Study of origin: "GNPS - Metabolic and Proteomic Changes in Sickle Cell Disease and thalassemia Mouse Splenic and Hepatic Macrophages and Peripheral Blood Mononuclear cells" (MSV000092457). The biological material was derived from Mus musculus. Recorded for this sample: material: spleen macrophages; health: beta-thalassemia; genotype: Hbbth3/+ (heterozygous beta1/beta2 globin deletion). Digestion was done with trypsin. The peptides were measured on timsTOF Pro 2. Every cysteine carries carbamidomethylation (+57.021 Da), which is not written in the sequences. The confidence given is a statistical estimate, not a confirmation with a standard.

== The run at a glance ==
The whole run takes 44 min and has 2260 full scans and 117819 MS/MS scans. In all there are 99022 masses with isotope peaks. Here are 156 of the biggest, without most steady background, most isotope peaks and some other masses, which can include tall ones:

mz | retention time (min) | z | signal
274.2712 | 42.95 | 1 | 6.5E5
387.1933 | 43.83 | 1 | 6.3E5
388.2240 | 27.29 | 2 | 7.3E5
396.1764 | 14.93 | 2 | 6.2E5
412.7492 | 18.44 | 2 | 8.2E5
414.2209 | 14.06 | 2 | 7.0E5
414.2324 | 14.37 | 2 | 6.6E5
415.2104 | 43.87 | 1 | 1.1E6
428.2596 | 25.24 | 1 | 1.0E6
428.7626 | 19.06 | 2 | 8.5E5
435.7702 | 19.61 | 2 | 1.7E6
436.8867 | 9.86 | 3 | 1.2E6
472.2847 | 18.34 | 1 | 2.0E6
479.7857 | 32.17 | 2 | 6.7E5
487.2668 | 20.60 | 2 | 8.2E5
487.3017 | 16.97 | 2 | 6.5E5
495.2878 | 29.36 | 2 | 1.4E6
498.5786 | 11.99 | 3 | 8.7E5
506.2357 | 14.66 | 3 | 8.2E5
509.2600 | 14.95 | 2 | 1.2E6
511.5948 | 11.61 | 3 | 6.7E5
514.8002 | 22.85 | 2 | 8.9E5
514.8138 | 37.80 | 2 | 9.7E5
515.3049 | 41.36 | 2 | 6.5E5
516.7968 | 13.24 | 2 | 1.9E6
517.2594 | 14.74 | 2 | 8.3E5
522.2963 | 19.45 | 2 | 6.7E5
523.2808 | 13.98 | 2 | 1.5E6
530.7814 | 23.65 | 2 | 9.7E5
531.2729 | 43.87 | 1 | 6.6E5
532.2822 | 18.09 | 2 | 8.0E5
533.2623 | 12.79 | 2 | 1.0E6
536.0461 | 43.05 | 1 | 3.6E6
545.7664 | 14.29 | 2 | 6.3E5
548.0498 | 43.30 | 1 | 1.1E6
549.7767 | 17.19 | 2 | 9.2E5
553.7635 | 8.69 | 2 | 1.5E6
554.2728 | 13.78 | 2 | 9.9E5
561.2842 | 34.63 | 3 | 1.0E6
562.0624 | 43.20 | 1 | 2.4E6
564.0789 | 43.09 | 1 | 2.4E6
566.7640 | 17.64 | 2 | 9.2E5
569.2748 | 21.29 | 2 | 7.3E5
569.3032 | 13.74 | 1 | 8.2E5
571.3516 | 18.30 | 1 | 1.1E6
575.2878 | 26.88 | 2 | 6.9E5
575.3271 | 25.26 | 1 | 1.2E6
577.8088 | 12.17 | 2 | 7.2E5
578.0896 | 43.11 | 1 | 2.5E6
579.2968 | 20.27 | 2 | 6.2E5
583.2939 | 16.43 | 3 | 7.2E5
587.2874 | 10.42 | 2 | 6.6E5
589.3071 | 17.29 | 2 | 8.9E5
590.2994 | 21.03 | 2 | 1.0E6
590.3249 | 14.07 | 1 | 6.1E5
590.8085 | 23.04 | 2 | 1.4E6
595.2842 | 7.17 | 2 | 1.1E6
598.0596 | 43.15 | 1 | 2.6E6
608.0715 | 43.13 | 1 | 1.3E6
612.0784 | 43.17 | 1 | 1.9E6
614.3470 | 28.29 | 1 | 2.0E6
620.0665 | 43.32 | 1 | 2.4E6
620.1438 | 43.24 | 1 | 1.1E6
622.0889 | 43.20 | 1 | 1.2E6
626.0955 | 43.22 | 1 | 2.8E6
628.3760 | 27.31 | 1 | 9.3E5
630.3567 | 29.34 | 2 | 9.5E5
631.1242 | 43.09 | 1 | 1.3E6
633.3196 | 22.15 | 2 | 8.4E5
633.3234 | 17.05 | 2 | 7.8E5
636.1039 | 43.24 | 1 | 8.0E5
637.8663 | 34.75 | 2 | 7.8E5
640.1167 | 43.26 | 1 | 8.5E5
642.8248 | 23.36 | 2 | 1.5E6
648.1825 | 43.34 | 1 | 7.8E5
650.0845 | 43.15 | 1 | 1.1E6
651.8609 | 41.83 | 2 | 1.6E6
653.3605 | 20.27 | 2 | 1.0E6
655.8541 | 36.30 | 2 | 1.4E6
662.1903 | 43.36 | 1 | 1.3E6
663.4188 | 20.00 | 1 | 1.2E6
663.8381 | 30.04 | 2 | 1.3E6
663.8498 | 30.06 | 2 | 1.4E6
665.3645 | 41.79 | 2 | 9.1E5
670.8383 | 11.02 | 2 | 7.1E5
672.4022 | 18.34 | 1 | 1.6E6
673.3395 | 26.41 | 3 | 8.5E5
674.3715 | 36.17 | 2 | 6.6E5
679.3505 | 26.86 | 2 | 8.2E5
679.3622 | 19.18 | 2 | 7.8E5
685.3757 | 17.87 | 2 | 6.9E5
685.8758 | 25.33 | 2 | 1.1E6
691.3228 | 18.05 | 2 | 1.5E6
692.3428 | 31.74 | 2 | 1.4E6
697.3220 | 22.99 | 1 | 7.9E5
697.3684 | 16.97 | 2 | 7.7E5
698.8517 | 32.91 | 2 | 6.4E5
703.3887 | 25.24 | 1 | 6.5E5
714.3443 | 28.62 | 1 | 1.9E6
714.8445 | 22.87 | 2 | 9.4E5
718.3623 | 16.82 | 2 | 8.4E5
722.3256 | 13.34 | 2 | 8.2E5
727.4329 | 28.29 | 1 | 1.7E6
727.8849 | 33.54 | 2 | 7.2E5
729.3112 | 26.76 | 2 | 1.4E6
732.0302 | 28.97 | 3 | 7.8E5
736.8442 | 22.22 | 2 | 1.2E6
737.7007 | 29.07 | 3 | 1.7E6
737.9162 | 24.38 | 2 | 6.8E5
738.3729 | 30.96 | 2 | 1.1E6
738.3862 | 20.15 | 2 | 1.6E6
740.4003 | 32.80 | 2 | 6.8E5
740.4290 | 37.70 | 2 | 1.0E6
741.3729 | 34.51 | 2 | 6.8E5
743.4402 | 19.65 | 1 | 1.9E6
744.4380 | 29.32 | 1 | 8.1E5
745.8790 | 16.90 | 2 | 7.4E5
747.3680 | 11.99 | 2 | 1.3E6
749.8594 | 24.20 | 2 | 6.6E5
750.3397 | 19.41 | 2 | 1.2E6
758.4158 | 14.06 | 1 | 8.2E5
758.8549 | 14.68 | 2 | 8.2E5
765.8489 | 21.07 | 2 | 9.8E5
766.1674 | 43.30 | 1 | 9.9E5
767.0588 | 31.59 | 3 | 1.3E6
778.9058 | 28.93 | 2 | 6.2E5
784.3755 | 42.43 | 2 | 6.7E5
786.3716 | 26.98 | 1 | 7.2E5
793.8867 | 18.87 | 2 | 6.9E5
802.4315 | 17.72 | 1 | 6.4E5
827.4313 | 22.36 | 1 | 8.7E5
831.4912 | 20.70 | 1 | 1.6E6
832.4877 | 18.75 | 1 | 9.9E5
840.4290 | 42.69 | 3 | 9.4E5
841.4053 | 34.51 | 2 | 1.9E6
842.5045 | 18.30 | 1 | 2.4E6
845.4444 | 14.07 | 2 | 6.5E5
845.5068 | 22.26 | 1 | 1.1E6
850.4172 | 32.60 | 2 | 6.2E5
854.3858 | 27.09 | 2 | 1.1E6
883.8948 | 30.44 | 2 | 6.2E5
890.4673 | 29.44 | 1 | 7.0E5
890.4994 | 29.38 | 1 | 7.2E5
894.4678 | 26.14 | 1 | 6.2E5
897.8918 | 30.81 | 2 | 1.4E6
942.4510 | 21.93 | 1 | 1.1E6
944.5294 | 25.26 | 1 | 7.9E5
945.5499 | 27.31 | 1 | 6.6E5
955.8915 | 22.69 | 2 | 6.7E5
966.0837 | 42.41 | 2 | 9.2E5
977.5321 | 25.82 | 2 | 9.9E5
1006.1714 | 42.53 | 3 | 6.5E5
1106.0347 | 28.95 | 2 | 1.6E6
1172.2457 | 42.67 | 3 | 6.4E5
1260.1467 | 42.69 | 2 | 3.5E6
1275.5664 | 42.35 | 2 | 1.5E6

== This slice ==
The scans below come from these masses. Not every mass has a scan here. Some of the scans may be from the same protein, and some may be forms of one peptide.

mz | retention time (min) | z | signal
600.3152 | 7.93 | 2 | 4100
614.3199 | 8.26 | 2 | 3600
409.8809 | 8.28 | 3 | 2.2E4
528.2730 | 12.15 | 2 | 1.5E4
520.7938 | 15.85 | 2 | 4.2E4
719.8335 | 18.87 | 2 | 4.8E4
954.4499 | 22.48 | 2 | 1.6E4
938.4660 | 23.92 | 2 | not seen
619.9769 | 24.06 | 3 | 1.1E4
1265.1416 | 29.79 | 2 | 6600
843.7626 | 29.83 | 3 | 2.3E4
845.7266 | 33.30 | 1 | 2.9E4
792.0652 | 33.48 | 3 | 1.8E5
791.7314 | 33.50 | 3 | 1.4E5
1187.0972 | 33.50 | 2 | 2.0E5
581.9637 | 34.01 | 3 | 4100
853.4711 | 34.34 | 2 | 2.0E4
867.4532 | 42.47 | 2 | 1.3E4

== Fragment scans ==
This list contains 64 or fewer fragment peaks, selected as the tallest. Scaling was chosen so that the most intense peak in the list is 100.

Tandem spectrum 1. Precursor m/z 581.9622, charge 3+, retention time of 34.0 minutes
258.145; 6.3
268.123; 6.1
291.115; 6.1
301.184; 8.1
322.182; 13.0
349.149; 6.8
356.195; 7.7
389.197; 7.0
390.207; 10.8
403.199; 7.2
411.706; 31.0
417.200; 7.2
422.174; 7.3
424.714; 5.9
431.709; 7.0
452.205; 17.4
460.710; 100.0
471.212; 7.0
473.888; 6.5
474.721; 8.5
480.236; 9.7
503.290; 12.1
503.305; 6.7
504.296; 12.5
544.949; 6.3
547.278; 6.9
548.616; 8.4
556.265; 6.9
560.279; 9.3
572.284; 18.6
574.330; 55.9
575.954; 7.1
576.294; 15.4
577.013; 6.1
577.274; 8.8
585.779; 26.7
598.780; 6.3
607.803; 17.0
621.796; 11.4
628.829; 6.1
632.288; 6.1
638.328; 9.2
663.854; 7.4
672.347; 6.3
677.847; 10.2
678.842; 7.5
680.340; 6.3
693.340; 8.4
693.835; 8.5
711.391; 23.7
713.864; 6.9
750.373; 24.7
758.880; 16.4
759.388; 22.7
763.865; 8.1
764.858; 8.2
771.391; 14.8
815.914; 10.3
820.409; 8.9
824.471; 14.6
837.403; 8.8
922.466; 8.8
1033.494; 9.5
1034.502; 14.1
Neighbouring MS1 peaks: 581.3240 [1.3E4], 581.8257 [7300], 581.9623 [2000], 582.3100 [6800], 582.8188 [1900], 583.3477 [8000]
Annotated peaks:
* 574.330 = y6
* 585.779 = b10^2
* 750.373 = y14-NH3^2
* 711.391 = y7
* 759.388 = y14^2 iso1
* 758.880 = y14^2
* 576.294 = precursor-NH3^3
* 824.471 = y8
* 503.290 = y5
* 390.207 = y4
* 677.847 = b12^2
* 1033.494 = b9
* 577.274 = b10-NH3^2
* 693.835 = y13-NH3^2 iso1
* 693.340 = y13-NH3^2
* 356.195 = y7^2
* 575.954 = precursor-H2O^3
* 258.145 = LGS internal
* 628.829 = y12-H2O^2
Rank 1: NLNQALLDLHALGSAR and a calcium ion in place of two protons (+37.947 Da), position not fixed by the fragments (confidence 0.40)

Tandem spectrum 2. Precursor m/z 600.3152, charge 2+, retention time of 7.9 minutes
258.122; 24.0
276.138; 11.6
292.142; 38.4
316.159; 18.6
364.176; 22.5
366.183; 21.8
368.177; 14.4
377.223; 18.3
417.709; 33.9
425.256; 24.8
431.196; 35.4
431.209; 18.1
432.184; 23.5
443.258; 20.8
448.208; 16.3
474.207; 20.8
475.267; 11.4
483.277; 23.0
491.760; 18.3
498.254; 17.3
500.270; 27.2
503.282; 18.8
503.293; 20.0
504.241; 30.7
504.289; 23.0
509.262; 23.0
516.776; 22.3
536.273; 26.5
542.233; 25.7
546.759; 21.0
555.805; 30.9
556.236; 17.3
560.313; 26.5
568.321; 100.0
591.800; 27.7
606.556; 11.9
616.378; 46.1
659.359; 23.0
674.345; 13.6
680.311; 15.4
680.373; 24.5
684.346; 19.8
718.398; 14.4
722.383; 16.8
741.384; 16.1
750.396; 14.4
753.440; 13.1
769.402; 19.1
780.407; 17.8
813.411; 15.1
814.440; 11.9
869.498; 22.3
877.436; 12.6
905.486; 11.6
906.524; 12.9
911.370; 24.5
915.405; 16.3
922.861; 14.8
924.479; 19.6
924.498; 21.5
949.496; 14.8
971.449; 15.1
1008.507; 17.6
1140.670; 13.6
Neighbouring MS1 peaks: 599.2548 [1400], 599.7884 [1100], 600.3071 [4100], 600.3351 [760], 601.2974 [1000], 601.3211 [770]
Annotated peaks:
* 568.321 = precursor-CH4SO^2
* 616.378 = y5
* 591.800 = precursor-NH3^2
* 536.273 = y9^2
* 924.498 = y8
* 503.293 = y4
* 377.223 = y6^2
* 1008.507 = b9-NH3
* 448.208 = b8-NH3^2
* 680.311 = b6-NH3
* 753.440 = y6
* 276.138 = b2
Rank 1: KM[+15.9949]GNHLTNLR (confidence 0.99)

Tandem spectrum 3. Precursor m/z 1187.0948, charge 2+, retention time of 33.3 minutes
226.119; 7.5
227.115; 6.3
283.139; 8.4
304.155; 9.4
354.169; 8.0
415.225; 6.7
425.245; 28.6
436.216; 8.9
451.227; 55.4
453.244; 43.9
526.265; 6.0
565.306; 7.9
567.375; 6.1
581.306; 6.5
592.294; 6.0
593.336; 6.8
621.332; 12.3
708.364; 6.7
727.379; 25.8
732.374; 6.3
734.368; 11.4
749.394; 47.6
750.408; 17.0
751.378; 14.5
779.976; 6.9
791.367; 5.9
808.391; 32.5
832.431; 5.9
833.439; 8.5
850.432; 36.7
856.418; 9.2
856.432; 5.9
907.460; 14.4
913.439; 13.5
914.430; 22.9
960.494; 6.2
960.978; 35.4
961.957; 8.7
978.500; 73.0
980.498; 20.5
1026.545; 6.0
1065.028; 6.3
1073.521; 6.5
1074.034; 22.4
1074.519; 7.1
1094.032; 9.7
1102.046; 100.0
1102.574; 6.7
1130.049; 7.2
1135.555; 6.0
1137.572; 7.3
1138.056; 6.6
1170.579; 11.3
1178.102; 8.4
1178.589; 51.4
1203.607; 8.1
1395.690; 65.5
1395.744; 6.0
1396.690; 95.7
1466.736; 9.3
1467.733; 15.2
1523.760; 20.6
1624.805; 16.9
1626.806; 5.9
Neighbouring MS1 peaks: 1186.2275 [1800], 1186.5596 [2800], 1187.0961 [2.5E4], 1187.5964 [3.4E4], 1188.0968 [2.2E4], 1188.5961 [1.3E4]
Annotated peaks:
* 1102.046 = y21^2
* 1396.690 = y12 iso1
* 978.500 = b11
* 1395.690 = y12
* 451.227 = y3
* 1178.589 = precursor-NH3^2
* 749.394 = b8
* 453.244 = b5
* 850.432 = b9
* 960.978 = y18^2
* 727.379 = y5
* 1523.760 = y14
* 1624.805 = y15
* 1467.733 = y13 iso1
* 907.460 = b10
* 913.439 = y7
* 621.332 = b7
* 1170.579 = y10
* 1466.736 = y13
* 856.418 = y6
* 436.216 = b5-NH3
* 283.139 = GPQ internal
* 1178.102 = precursor-H2O^2
* 1203.607 = b13
* 226.119 = PQ internal
* 1137.572 = y22^2
* 1073.521 = y20^2
* 1065.028 = y20-NH3^2
* 732.374 = b8-NH3
* 960.494 = b11-H2O
* 526.265 = PAQTGA internal
* 1026.545 = y8
* 832.431 = b9-H2O
Rank 1: VAGPQPAQTGAPQGSLGEYLFER (confidence 0.99)

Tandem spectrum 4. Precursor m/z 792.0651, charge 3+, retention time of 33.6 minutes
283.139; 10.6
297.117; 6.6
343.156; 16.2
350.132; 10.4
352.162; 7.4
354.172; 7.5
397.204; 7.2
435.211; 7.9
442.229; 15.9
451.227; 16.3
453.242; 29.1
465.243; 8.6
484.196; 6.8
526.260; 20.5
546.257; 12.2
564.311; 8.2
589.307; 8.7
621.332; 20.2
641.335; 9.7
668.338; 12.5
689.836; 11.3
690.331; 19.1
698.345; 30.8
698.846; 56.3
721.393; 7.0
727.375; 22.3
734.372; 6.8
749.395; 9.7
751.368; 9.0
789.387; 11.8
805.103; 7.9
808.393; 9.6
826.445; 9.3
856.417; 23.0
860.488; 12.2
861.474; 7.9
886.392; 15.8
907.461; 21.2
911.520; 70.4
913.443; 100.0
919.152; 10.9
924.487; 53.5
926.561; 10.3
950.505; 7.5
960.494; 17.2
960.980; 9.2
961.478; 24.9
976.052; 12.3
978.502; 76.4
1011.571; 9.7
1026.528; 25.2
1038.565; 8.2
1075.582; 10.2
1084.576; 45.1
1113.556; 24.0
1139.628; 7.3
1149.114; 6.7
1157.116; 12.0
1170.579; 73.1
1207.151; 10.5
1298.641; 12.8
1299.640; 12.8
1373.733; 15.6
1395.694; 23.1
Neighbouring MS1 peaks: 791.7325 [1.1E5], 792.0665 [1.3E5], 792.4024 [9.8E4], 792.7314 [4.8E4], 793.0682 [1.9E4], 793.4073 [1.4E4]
Annotated peaks:
* 913.443 = y7
* 978.502 = b11
* 1170.579 = y10
* 698.846 = y12^2 iso1
* 698.345 = y12^2
* 453.242 = b5
* 1026.528 = y8
* 961.478 = b11-NH3
* 1113.556 = y9
* 1395.694 = y12
* 856.417 = y6
* 727.375 = y5
* 907.461 = b10
* 526.260 = PAQTGA internal
* 621.332 = b7
* 960.494 = b11-H2O
* 451.227 = y3
* 1299.640 = y11 iso1
* 1298.641 = y11
* 689.836 = y12-NH3^2
* 283.139 = GPQ internal
* 350.132 = GEY internal
* 749.395 = b8
* 960.980 = y18^2
* 564.311 = y4
* 950.505 = a11
* 721.393 = a8
Rank 1: VAGPQPAQTGAPQGSLGEYLFER isolated at M+1 (confidence 0.90)

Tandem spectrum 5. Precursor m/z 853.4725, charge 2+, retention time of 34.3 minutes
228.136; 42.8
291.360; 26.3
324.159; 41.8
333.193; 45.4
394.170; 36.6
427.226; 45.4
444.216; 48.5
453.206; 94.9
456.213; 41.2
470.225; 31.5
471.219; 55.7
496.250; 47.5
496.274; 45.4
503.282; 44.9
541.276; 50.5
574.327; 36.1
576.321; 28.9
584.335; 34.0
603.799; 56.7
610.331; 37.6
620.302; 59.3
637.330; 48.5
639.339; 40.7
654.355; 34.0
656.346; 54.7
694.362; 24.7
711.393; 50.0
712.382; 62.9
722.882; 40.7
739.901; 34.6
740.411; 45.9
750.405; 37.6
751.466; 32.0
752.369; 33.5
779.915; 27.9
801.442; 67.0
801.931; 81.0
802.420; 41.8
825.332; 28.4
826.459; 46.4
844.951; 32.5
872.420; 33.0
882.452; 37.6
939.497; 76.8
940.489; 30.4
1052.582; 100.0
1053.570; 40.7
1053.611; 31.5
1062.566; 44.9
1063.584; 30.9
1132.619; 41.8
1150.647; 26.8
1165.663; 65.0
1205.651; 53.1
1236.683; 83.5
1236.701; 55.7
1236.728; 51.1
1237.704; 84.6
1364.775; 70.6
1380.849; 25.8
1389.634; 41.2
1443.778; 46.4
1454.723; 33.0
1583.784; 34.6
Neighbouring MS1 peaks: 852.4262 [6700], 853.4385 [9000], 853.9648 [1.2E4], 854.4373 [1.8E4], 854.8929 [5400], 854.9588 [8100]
Annotated peaks:
* 1052.582 = y10
* 453.206 = b4-NH3
* 1237.704 = y12 iso1
* 939.497 = y9
* 1364.775 = y13
* 1165.663 = y11
* 1236.701 = y12
* 541.276 = b5
* 711.393 = y7
* 637.330 = b6-NH3
* 1443.778 = b14-NH3
* 333.193 = y3
* 427.226 = LNQA internal
* 228.136 = b2
* 1132.619 = b10
* 610.331 = y12-NH3^2
* 750.405 = b7-NH3
* 882.452 = b8
* 574.327 = y6
* 739.901 = y14^2
* 654.355 = b6
* 844.951 = precursor-NH3^2
* 694.362 = y7-NH3
Rank 1: NLNQALLDLHALGSAR (confidence 0.99)

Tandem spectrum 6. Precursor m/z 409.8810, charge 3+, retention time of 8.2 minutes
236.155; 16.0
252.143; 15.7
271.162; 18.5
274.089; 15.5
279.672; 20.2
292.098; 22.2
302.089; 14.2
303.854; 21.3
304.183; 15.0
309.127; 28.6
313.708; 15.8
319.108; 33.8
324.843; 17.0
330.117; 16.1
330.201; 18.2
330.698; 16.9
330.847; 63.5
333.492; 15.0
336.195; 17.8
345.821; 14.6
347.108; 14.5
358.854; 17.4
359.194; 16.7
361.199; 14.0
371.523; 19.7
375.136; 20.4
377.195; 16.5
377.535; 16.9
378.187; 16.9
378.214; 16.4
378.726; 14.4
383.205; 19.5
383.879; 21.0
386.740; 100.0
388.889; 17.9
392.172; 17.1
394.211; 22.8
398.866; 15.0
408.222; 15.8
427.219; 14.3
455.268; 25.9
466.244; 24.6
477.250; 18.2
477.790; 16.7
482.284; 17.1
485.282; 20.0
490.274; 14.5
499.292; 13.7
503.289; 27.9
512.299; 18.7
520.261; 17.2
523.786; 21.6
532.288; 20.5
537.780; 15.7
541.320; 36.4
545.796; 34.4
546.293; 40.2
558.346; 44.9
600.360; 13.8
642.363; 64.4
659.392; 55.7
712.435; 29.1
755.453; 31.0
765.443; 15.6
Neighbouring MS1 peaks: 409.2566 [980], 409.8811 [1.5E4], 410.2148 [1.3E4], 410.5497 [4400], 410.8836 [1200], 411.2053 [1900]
Annotated peaks:
* 386.740 = y6^2
* 642.363 = y5-NH3
* 659.392 = y5
* 558.346 = y4
* 541.320 = y4-NH3
* 319.108 = b3
* 755.453 = y6-NH3
* 309.127 = GNH internal
* 503.289 = y8-H2O^2
* 455.268 = y7^2
* 532.288 = y9-NH3^2
* 279.672 = y4^2
* 485.282 = TNLR internal
* 512.299 = y8^2
* 271.162 = y4-NH3^2
* 330.201 = y5^2
Rank 1: M[+15.9949]GNHLTNLRR (confidence 0.99)

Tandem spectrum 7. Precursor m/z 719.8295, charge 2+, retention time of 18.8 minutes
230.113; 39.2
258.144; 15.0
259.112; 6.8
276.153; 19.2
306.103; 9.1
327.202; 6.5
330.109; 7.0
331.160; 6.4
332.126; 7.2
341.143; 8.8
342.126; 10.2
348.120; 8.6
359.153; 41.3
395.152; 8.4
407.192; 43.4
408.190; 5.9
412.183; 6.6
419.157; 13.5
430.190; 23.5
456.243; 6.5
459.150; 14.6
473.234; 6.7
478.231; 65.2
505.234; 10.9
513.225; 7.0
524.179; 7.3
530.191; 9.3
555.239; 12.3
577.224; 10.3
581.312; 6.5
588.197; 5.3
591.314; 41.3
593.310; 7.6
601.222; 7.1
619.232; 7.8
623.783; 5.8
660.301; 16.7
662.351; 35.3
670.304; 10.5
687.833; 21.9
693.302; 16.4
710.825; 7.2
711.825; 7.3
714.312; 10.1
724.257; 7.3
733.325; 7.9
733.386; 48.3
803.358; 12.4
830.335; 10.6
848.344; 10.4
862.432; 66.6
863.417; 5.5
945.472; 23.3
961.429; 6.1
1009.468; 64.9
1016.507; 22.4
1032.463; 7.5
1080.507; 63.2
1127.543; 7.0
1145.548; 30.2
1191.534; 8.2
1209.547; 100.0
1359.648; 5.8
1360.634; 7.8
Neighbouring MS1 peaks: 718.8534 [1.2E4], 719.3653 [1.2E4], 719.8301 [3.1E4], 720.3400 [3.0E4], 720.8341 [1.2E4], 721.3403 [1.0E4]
Annotated peaks:
* 1209.547 = y11
* 862.432 = y8
* 478.231 = y4
* 1009.468 = y9
* 1080.507 = y10
* 733.386 = y7
* 407.192 = y3
* 359.153 = b3
* 591.314 = y5
* 230.113 = b2
* 662.351 = y6
* 1145.548 = y11-CH4SO
* 430.190 = b4
* 945.472 = y9-CH4SO
* 1016.507 = y10-CH4SO
* 687.833 = precursor-CH4SO^2
* 276.153 = y2
* 660.301 = y12-H2O^2
* 258.144 = y2-H2O
* 419.157 = AM[+15.9949]EA internal
* 505.234 = y9^2
* 830.335 = b8-H2O
* 848.344 = b8
* 577.224 = b5
* 342.126 = b3-NH3
* 341.143 = b3-H2O
* 348.120 = EAM[+15.9949] internal
* 1191.534 = y11-H2O
* 1032.463 = b10
* 710.825 = precursor-H2O^2
* 332.126 = AME internal
* 330.109 = EAM[+15.9949]-H2O internal
* 513.225 = b5-CH4SO
* 473.234 = y9-CH4SO^2
* 412.183 = b4-H2O
* 327.202 = AALA internal
* 331.160 = a3
* 961.429 = b9
Rank 1: TQEAM[+15.9949]EAALAMEK (confidence 0.99)

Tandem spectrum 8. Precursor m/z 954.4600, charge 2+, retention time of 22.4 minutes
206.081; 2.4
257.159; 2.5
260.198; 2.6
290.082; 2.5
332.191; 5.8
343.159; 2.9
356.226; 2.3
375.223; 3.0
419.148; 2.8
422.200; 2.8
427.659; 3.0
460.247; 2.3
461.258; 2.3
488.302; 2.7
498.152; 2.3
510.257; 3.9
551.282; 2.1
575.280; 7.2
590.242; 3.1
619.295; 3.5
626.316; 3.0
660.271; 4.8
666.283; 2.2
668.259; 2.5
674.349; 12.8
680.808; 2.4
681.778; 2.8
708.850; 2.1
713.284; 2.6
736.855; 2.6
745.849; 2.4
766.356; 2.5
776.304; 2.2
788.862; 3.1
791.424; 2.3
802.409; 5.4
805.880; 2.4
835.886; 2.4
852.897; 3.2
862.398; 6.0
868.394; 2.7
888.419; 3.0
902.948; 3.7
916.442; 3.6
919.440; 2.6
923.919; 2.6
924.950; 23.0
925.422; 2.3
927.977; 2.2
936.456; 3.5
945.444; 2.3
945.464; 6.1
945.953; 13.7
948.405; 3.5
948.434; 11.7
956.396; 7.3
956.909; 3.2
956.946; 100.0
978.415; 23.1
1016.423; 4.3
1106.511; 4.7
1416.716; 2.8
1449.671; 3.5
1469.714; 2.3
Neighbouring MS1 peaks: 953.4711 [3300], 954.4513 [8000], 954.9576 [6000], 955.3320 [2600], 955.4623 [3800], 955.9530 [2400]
Annotated peaks:
* 978.415 = y8
* 945.953 = precursor-NH3^2
* 674.349 = b6
* 575.280 = b5
* 945.464 = precursor-H2O^2
* 862.398 = y14^2
* 332.191 = b3
* 802.409 = b7
* 1106.511 = y9
* 852.897 = b14^2
* 788.862 = y13^2
* 343.159 = QDV internal
* 422.200 = y3
* 356.226 = VQK internal
* 460.247 = b4
Rank 1: ALFQDVQKPSQDEW[+31.9898]GK (confidence 0.75)

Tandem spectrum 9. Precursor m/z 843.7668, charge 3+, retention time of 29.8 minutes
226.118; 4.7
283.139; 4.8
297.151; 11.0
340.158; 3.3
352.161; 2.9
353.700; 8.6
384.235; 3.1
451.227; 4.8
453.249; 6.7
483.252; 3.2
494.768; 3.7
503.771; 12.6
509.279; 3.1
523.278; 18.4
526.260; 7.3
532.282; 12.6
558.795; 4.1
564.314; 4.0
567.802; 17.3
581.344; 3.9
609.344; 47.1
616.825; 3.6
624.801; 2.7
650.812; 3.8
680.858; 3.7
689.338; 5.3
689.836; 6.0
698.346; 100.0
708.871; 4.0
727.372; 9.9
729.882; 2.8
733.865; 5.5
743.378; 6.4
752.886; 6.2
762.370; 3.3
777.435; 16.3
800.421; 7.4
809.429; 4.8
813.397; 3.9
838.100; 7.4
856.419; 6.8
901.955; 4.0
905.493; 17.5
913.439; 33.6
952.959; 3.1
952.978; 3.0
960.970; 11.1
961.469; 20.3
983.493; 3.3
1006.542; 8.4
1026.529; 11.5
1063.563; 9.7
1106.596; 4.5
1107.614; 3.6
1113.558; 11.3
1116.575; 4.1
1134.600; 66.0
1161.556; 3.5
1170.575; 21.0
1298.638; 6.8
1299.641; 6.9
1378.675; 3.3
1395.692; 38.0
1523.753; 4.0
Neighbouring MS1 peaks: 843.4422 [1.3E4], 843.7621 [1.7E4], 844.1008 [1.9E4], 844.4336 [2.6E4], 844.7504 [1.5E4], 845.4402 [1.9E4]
Against scan 3, the neutral mass is about 156.10 Da heavier. Recurring here: scan 3's y5, y6, y7, y8, y10, y12, y14 and y18^2. Moved by the same mass: that scan's b5 to 609.344 (b6 here), b7 to 777.435 (b8 here), b8 to 905.493 (b9 here), b9 to 1006.542 (b10 here), b10 to 1063.563 (b11 here).
Annotated peaks:
* 698.346 = y12^2
* 1134.600 = b12
* 609.344 = b6
* 1395.692 = y12
* 913.439 = y7
* 1170.575 = y10
* 961.469 = y18^2 iso1
* 523.278 = b11-H2O^2
* 905.493 = b9
* 567.802 = b12^2
* 777.435 = b8
* 503.771 = b10^2
* 532.282 = b11^2
* 1026.529 = y8
* 1113.558 = y9
* 960.970 = y18^2
* 727.372 = y5
* 1063.563 = b11
* 353.700 = b7^2
* 1006.542 = b10
* 800.421 = b17-NH3^2
* 526.260 = PAQTGA internal
* 1299.641 = y11 iso1
* 1298.638 = y11
* 856.419 = y6
* 453.249 = b9^2
* 743.378 = b16-H2O^2
* 689.836 = y12-NH3^2
* 733.865 = y13^2
* 689.338 = y12-H2O^2
* 283.139 = GPQ internal
* 451.227 = y3
* 226.118 = y3^2
* 558.795 = b12-H2O^2
* 1116.575 = b12-H2O
* 708.871 = b15^2
* 1523.753 = y14
* 564.314 = y4
* 901.955 = b19^2
* 494.768 = b10-H2O^2
* 1378.675 = y12-NH3
* 983.493 = b20^2
* 762.370 = y14^2
* 483.252 = PQGSL internal
* 384.235 = b4
Rank 1: RVAGPQPAQTGAPQGSLGEYLFER (confidence 0.99)

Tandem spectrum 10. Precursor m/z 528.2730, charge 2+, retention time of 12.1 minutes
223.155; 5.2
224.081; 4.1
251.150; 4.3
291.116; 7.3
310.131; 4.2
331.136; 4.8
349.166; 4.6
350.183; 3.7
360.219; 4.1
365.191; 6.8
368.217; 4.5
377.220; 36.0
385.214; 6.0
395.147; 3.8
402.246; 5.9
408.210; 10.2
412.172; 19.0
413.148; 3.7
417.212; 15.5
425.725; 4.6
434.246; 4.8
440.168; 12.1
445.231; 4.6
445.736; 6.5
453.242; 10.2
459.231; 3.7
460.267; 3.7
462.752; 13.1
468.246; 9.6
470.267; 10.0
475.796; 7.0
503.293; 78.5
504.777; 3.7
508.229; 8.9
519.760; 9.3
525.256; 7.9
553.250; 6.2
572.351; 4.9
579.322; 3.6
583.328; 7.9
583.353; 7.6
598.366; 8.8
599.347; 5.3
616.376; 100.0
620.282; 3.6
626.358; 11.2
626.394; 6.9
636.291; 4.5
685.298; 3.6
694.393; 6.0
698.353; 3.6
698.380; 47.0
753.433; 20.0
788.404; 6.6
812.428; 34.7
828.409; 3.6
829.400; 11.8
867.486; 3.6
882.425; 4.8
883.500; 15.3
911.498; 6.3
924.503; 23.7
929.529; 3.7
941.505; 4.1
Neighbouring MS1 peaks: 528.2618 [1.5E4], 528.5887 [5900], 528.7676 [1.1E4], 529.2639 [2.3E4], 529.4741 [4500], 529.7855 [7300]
Compared with scan 2, the neutral mass is about 144.08 Da lighter. The peaks in common include scan 2's y4, y5, y6, y6^2 and y8.
Annotated peaks:
* 616.376 = y5
* 503.293 = y4
* 377.220 = y6^2
* 924.503 = y8
* 753.433 = y6
* 412.172 = a4
* 462.752 = y8^2
* 440.168 = b4
* 519.760 = precursor-NH3^2
* 598.366 = y5-H2O
* 525.256 = a5
* 365.191 = NHL internal
* 553.250 = b5
* 385.214 = y3-NH3
* 402.246 = y3
* 599.347 = y5-NH3
* 223.155 = HL-CO internal
* 434.246 = y7^2
* 425.725 = y7-NH3^2
* 368.217 = y6-H2O^2
* 636.291 = b6-H2O
* 251.150 = HL internal
* 867.486 = y7
Rank 1: MGNHLTNLR (confidence 0.99)

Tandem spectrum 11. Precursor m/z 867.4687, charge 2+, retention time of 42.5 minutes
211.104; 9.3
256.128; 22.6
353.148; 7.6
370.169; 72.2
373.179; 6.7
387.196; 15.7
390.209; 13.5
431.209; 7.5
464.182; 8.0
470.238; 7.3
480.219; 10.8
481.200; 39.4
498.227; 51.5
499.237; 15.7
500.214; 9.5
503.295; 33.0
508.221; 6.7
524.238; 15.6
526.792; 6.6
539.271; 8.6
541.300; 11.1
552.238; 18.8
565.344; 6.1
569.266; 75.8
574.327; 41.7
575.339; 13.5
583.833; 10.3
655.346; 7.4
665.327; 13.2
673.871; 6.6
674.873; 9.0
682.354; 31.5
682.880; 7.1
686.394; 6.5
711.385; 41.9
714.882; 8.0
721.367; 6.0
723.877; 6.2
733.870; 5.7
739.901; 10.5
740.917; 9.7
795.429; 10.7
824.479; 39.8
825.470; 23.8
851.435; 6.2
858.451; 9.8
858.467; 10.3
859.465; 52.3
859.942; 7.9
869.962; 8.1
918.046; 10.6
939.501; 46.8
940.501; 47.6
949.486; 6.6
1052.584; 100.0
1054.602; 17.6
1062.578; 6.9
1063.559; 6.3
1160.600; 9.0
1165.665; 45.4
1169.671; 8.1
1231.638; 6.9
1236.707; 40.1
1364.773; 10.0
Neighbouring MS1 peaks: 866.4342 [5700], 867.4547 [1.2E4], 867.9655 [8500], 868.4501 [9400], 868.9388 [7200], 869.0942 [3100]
Annotated peaks:
* 1052.584 = y10
* 569.266 = b5
* 370.169 = b3
* 498.227 = b4
* 940.501 = y9 iso1
* 939.501 = y9
* 1165.665 = y11
* 711.385 = y7
* 574.327 = y6
* 1236.707 = y12
* 824.479 = y8
* 481.200 = b4-NH3
* 503.295 = y5
* 682.354 = b6
* 256.128 = b2
* 552.238 = b5-NH3
* 390.209 = y4
* 665.327 = b6-NH3
* 480.219 = b4-H2O
* 795.429 = b7
* 739.901 = y14^2
* 858.467 = precursor-H2O^2
* 1364.773 = y13
* 1160.600 = b10
* 353.148 = b3-NH3
* 682.880 = y13^2
* 1231.638 = b11
* 373.179 = y4-NH3
* 526.792 = y10^2
* 673.871 = y13-H2O^2
Rank 1: [+27.9949]-NLNQALLDLHALGSAR (confidence 0.40)

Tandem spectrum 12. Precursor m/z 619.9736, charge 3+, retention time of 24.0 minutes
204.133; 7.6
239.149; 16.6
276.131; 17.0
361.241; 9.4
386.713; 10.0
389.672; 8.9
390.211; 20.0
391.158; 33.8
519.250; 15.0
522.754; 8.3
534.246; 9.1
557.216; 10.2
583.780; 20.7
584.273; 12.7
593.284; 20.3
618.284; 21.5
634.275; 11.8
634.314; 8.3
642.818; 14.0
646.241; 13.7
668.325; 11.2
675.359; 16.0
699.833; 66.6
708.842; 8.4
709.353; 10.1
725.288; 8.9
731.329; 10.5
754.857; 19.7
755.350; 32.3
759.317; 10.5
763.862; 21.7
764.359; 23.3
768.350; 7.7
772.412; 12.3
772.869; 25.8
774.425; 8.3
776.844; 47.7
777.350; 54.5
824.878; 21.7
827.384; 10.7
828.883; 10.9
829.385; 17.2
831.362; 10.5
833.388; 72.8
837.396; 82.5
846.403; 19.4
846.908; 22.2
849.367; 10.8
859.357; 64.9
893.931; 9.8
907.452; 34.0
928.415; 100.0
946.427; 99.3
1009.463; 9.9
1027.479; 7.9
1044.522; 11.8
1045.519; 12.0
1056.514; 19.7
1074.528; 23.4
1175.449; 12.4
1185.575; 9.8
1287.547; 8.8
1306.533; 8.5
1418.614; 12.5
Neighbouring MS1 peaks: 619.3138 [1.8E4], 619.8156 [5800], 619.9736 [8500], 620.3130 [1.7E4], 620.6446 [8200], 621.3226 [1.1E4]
Annotated peaks: nothing assigned
Rank 1: not identified

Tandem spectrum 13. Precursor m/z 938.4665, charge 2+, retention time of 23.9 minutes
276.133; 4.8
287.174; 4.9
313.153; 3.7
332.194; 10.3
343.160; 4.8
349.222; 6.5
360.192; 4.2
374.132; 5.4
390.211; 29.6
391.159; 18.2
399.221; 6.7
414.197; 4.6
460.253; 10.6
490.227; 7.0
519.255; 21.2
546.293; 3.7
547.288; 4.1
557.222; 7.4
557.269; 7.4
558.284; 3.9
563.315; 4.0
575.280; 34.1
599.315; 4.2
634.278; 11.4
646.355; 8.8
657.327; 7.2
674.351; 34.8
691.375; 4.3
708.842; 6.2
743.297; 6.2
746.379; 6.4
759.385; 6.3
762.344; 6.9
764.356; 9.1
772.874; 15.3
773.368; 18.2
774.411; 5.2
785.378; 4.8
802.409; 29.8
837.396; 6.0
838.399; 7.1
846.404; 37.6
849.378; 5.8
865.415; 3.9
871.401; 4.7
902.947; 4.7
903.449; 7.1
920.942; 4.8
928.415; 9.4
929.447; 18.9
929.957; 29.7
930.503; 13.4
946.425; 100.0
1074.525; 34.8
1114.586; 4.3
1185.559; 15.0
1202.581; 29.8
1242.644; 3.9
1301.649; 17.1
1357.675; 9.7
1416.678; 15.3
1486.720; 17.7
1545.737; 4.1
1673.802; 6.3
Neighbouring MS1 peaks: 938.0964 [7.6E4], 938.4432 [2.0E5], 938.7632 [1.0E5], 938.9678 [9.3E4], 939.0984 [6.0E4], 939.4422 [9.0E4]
Annotated peaks:
* 946.425 = y8
* 846.404 = y14^2
* 1074.525 = y9
* 674.351 = b6
* 575.280 = b5
* 1202.581 = y10
* 802.409 = b7
* 929.957 = precursor-NH3^2
* 390.211 = y3
* 519.255 = y4
* 929.447 = precursor-H2O^2
* 391.159 = FQD internal
* 773.368 = y13^2 iso1
* 1486.720 = b13
* 1301.649 = y11
* 772.874 = y13^2
* 1416.678 = y12
* 1185.559 = y10-NH3
* 930.503 = b8
* 634.278 = y5
* 460.253 = b4
* 332.194 = b3
* 1357.675 = b12
* 928.415 = y8-H2O
* 764.356 = y13-NH3^2
* 646.355 = a6
* 557.269 = b5-H2O
* 557.222 = PSQDE internal
* 657.327 = b6-NH3
* 903.449 = y15^2 iso1
* 490.227 = FQDV internal
* 762.344 = y6
* 1673.802 = y14-H2O
* 708.842 = y12^2
* 743.297 = PSQDEW internal
* 837.396 = y14-H2O^2
* 849.378 = y7
* 774.411 = a7
* 785.378 = b7-NH3
* 276.133 = FQ internal
* 343.160 = QDV internal
* 902.947 = y15^2
* 1114.586 = b10
* 547.288 = a5
* 865.415 = b15^2
* 1242.644 = b11
* 313.153 = PSQ internal
Rank 1: ALFQDVQKPSQDEWGK (confidence 0.99)

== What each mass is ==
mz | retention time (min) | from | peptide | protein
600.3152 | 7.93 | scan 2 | KM[+15.9949]GNHLTNLR | Ftl1
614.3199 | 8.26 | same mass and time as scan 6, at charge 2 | M[+15.9949]GNHLTNLRR | Ftl1
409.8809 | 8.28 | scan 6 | M[+15.9949]GNHLTNLRR | Ftl1
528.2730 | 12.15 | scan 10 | MGNHLTNLR | Ftl1
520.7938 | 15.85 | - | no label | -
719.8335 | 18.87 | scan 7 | TQEAM[+15.9949]EAALAMEK | Ftl1
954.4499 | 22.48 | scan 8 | ALFQDVQKPSQDEW[+31.9898]GK (uncertain) | Ftl1, if the peptide is right
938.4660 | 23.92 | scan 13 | ALFQDVQKPSQDEWGK | Ftl1
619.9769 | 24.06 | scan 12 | no label | -
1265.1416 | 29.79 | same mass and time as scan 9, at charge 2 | RVAGPQPAQTGAPQGSLGEYLFER | Ftl1
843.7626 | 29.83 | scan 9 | RVAGPQPAQTGAPQGSLGEYLFER | Ftl1
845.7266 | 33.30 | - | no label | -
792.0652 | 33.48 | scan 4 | VAGPQPAQTGAPQGSLGEYLFER isolated at M+1 | Ftl1
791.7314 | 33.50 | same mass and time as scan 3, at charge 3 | VAGPQPAQTGAPQGSLGEYLFER | Ftl1
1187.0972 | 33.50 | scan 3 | VAGPQPAQTGAPQGSLGEYLFER | Ftl1
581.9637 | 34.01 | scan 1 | NLNQALLDLHALGSAR, carrying a calcium ion in place of two protons (+37.947 Da) at an undetermined site (only a guess) | Ftl1, if the peptide is right
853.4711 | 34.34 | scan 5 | NLNQALLDLHALGSAR | Ftl1
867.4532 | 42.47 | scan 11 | [+27.9949]-NLNQALLDLHALGSAR (only a guess) | Ftl1, if the peptide is right

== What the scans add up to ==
- Scans 2, 3, 4, 5, 6, 7, 9, 10 and 13: 8 peptides of Ferritin light chain 1 (Ftl1, P29391). These scans cover residues 77-121 and 144-177 of its 183 residues. Scans 1, 8 and 11 may belong here too.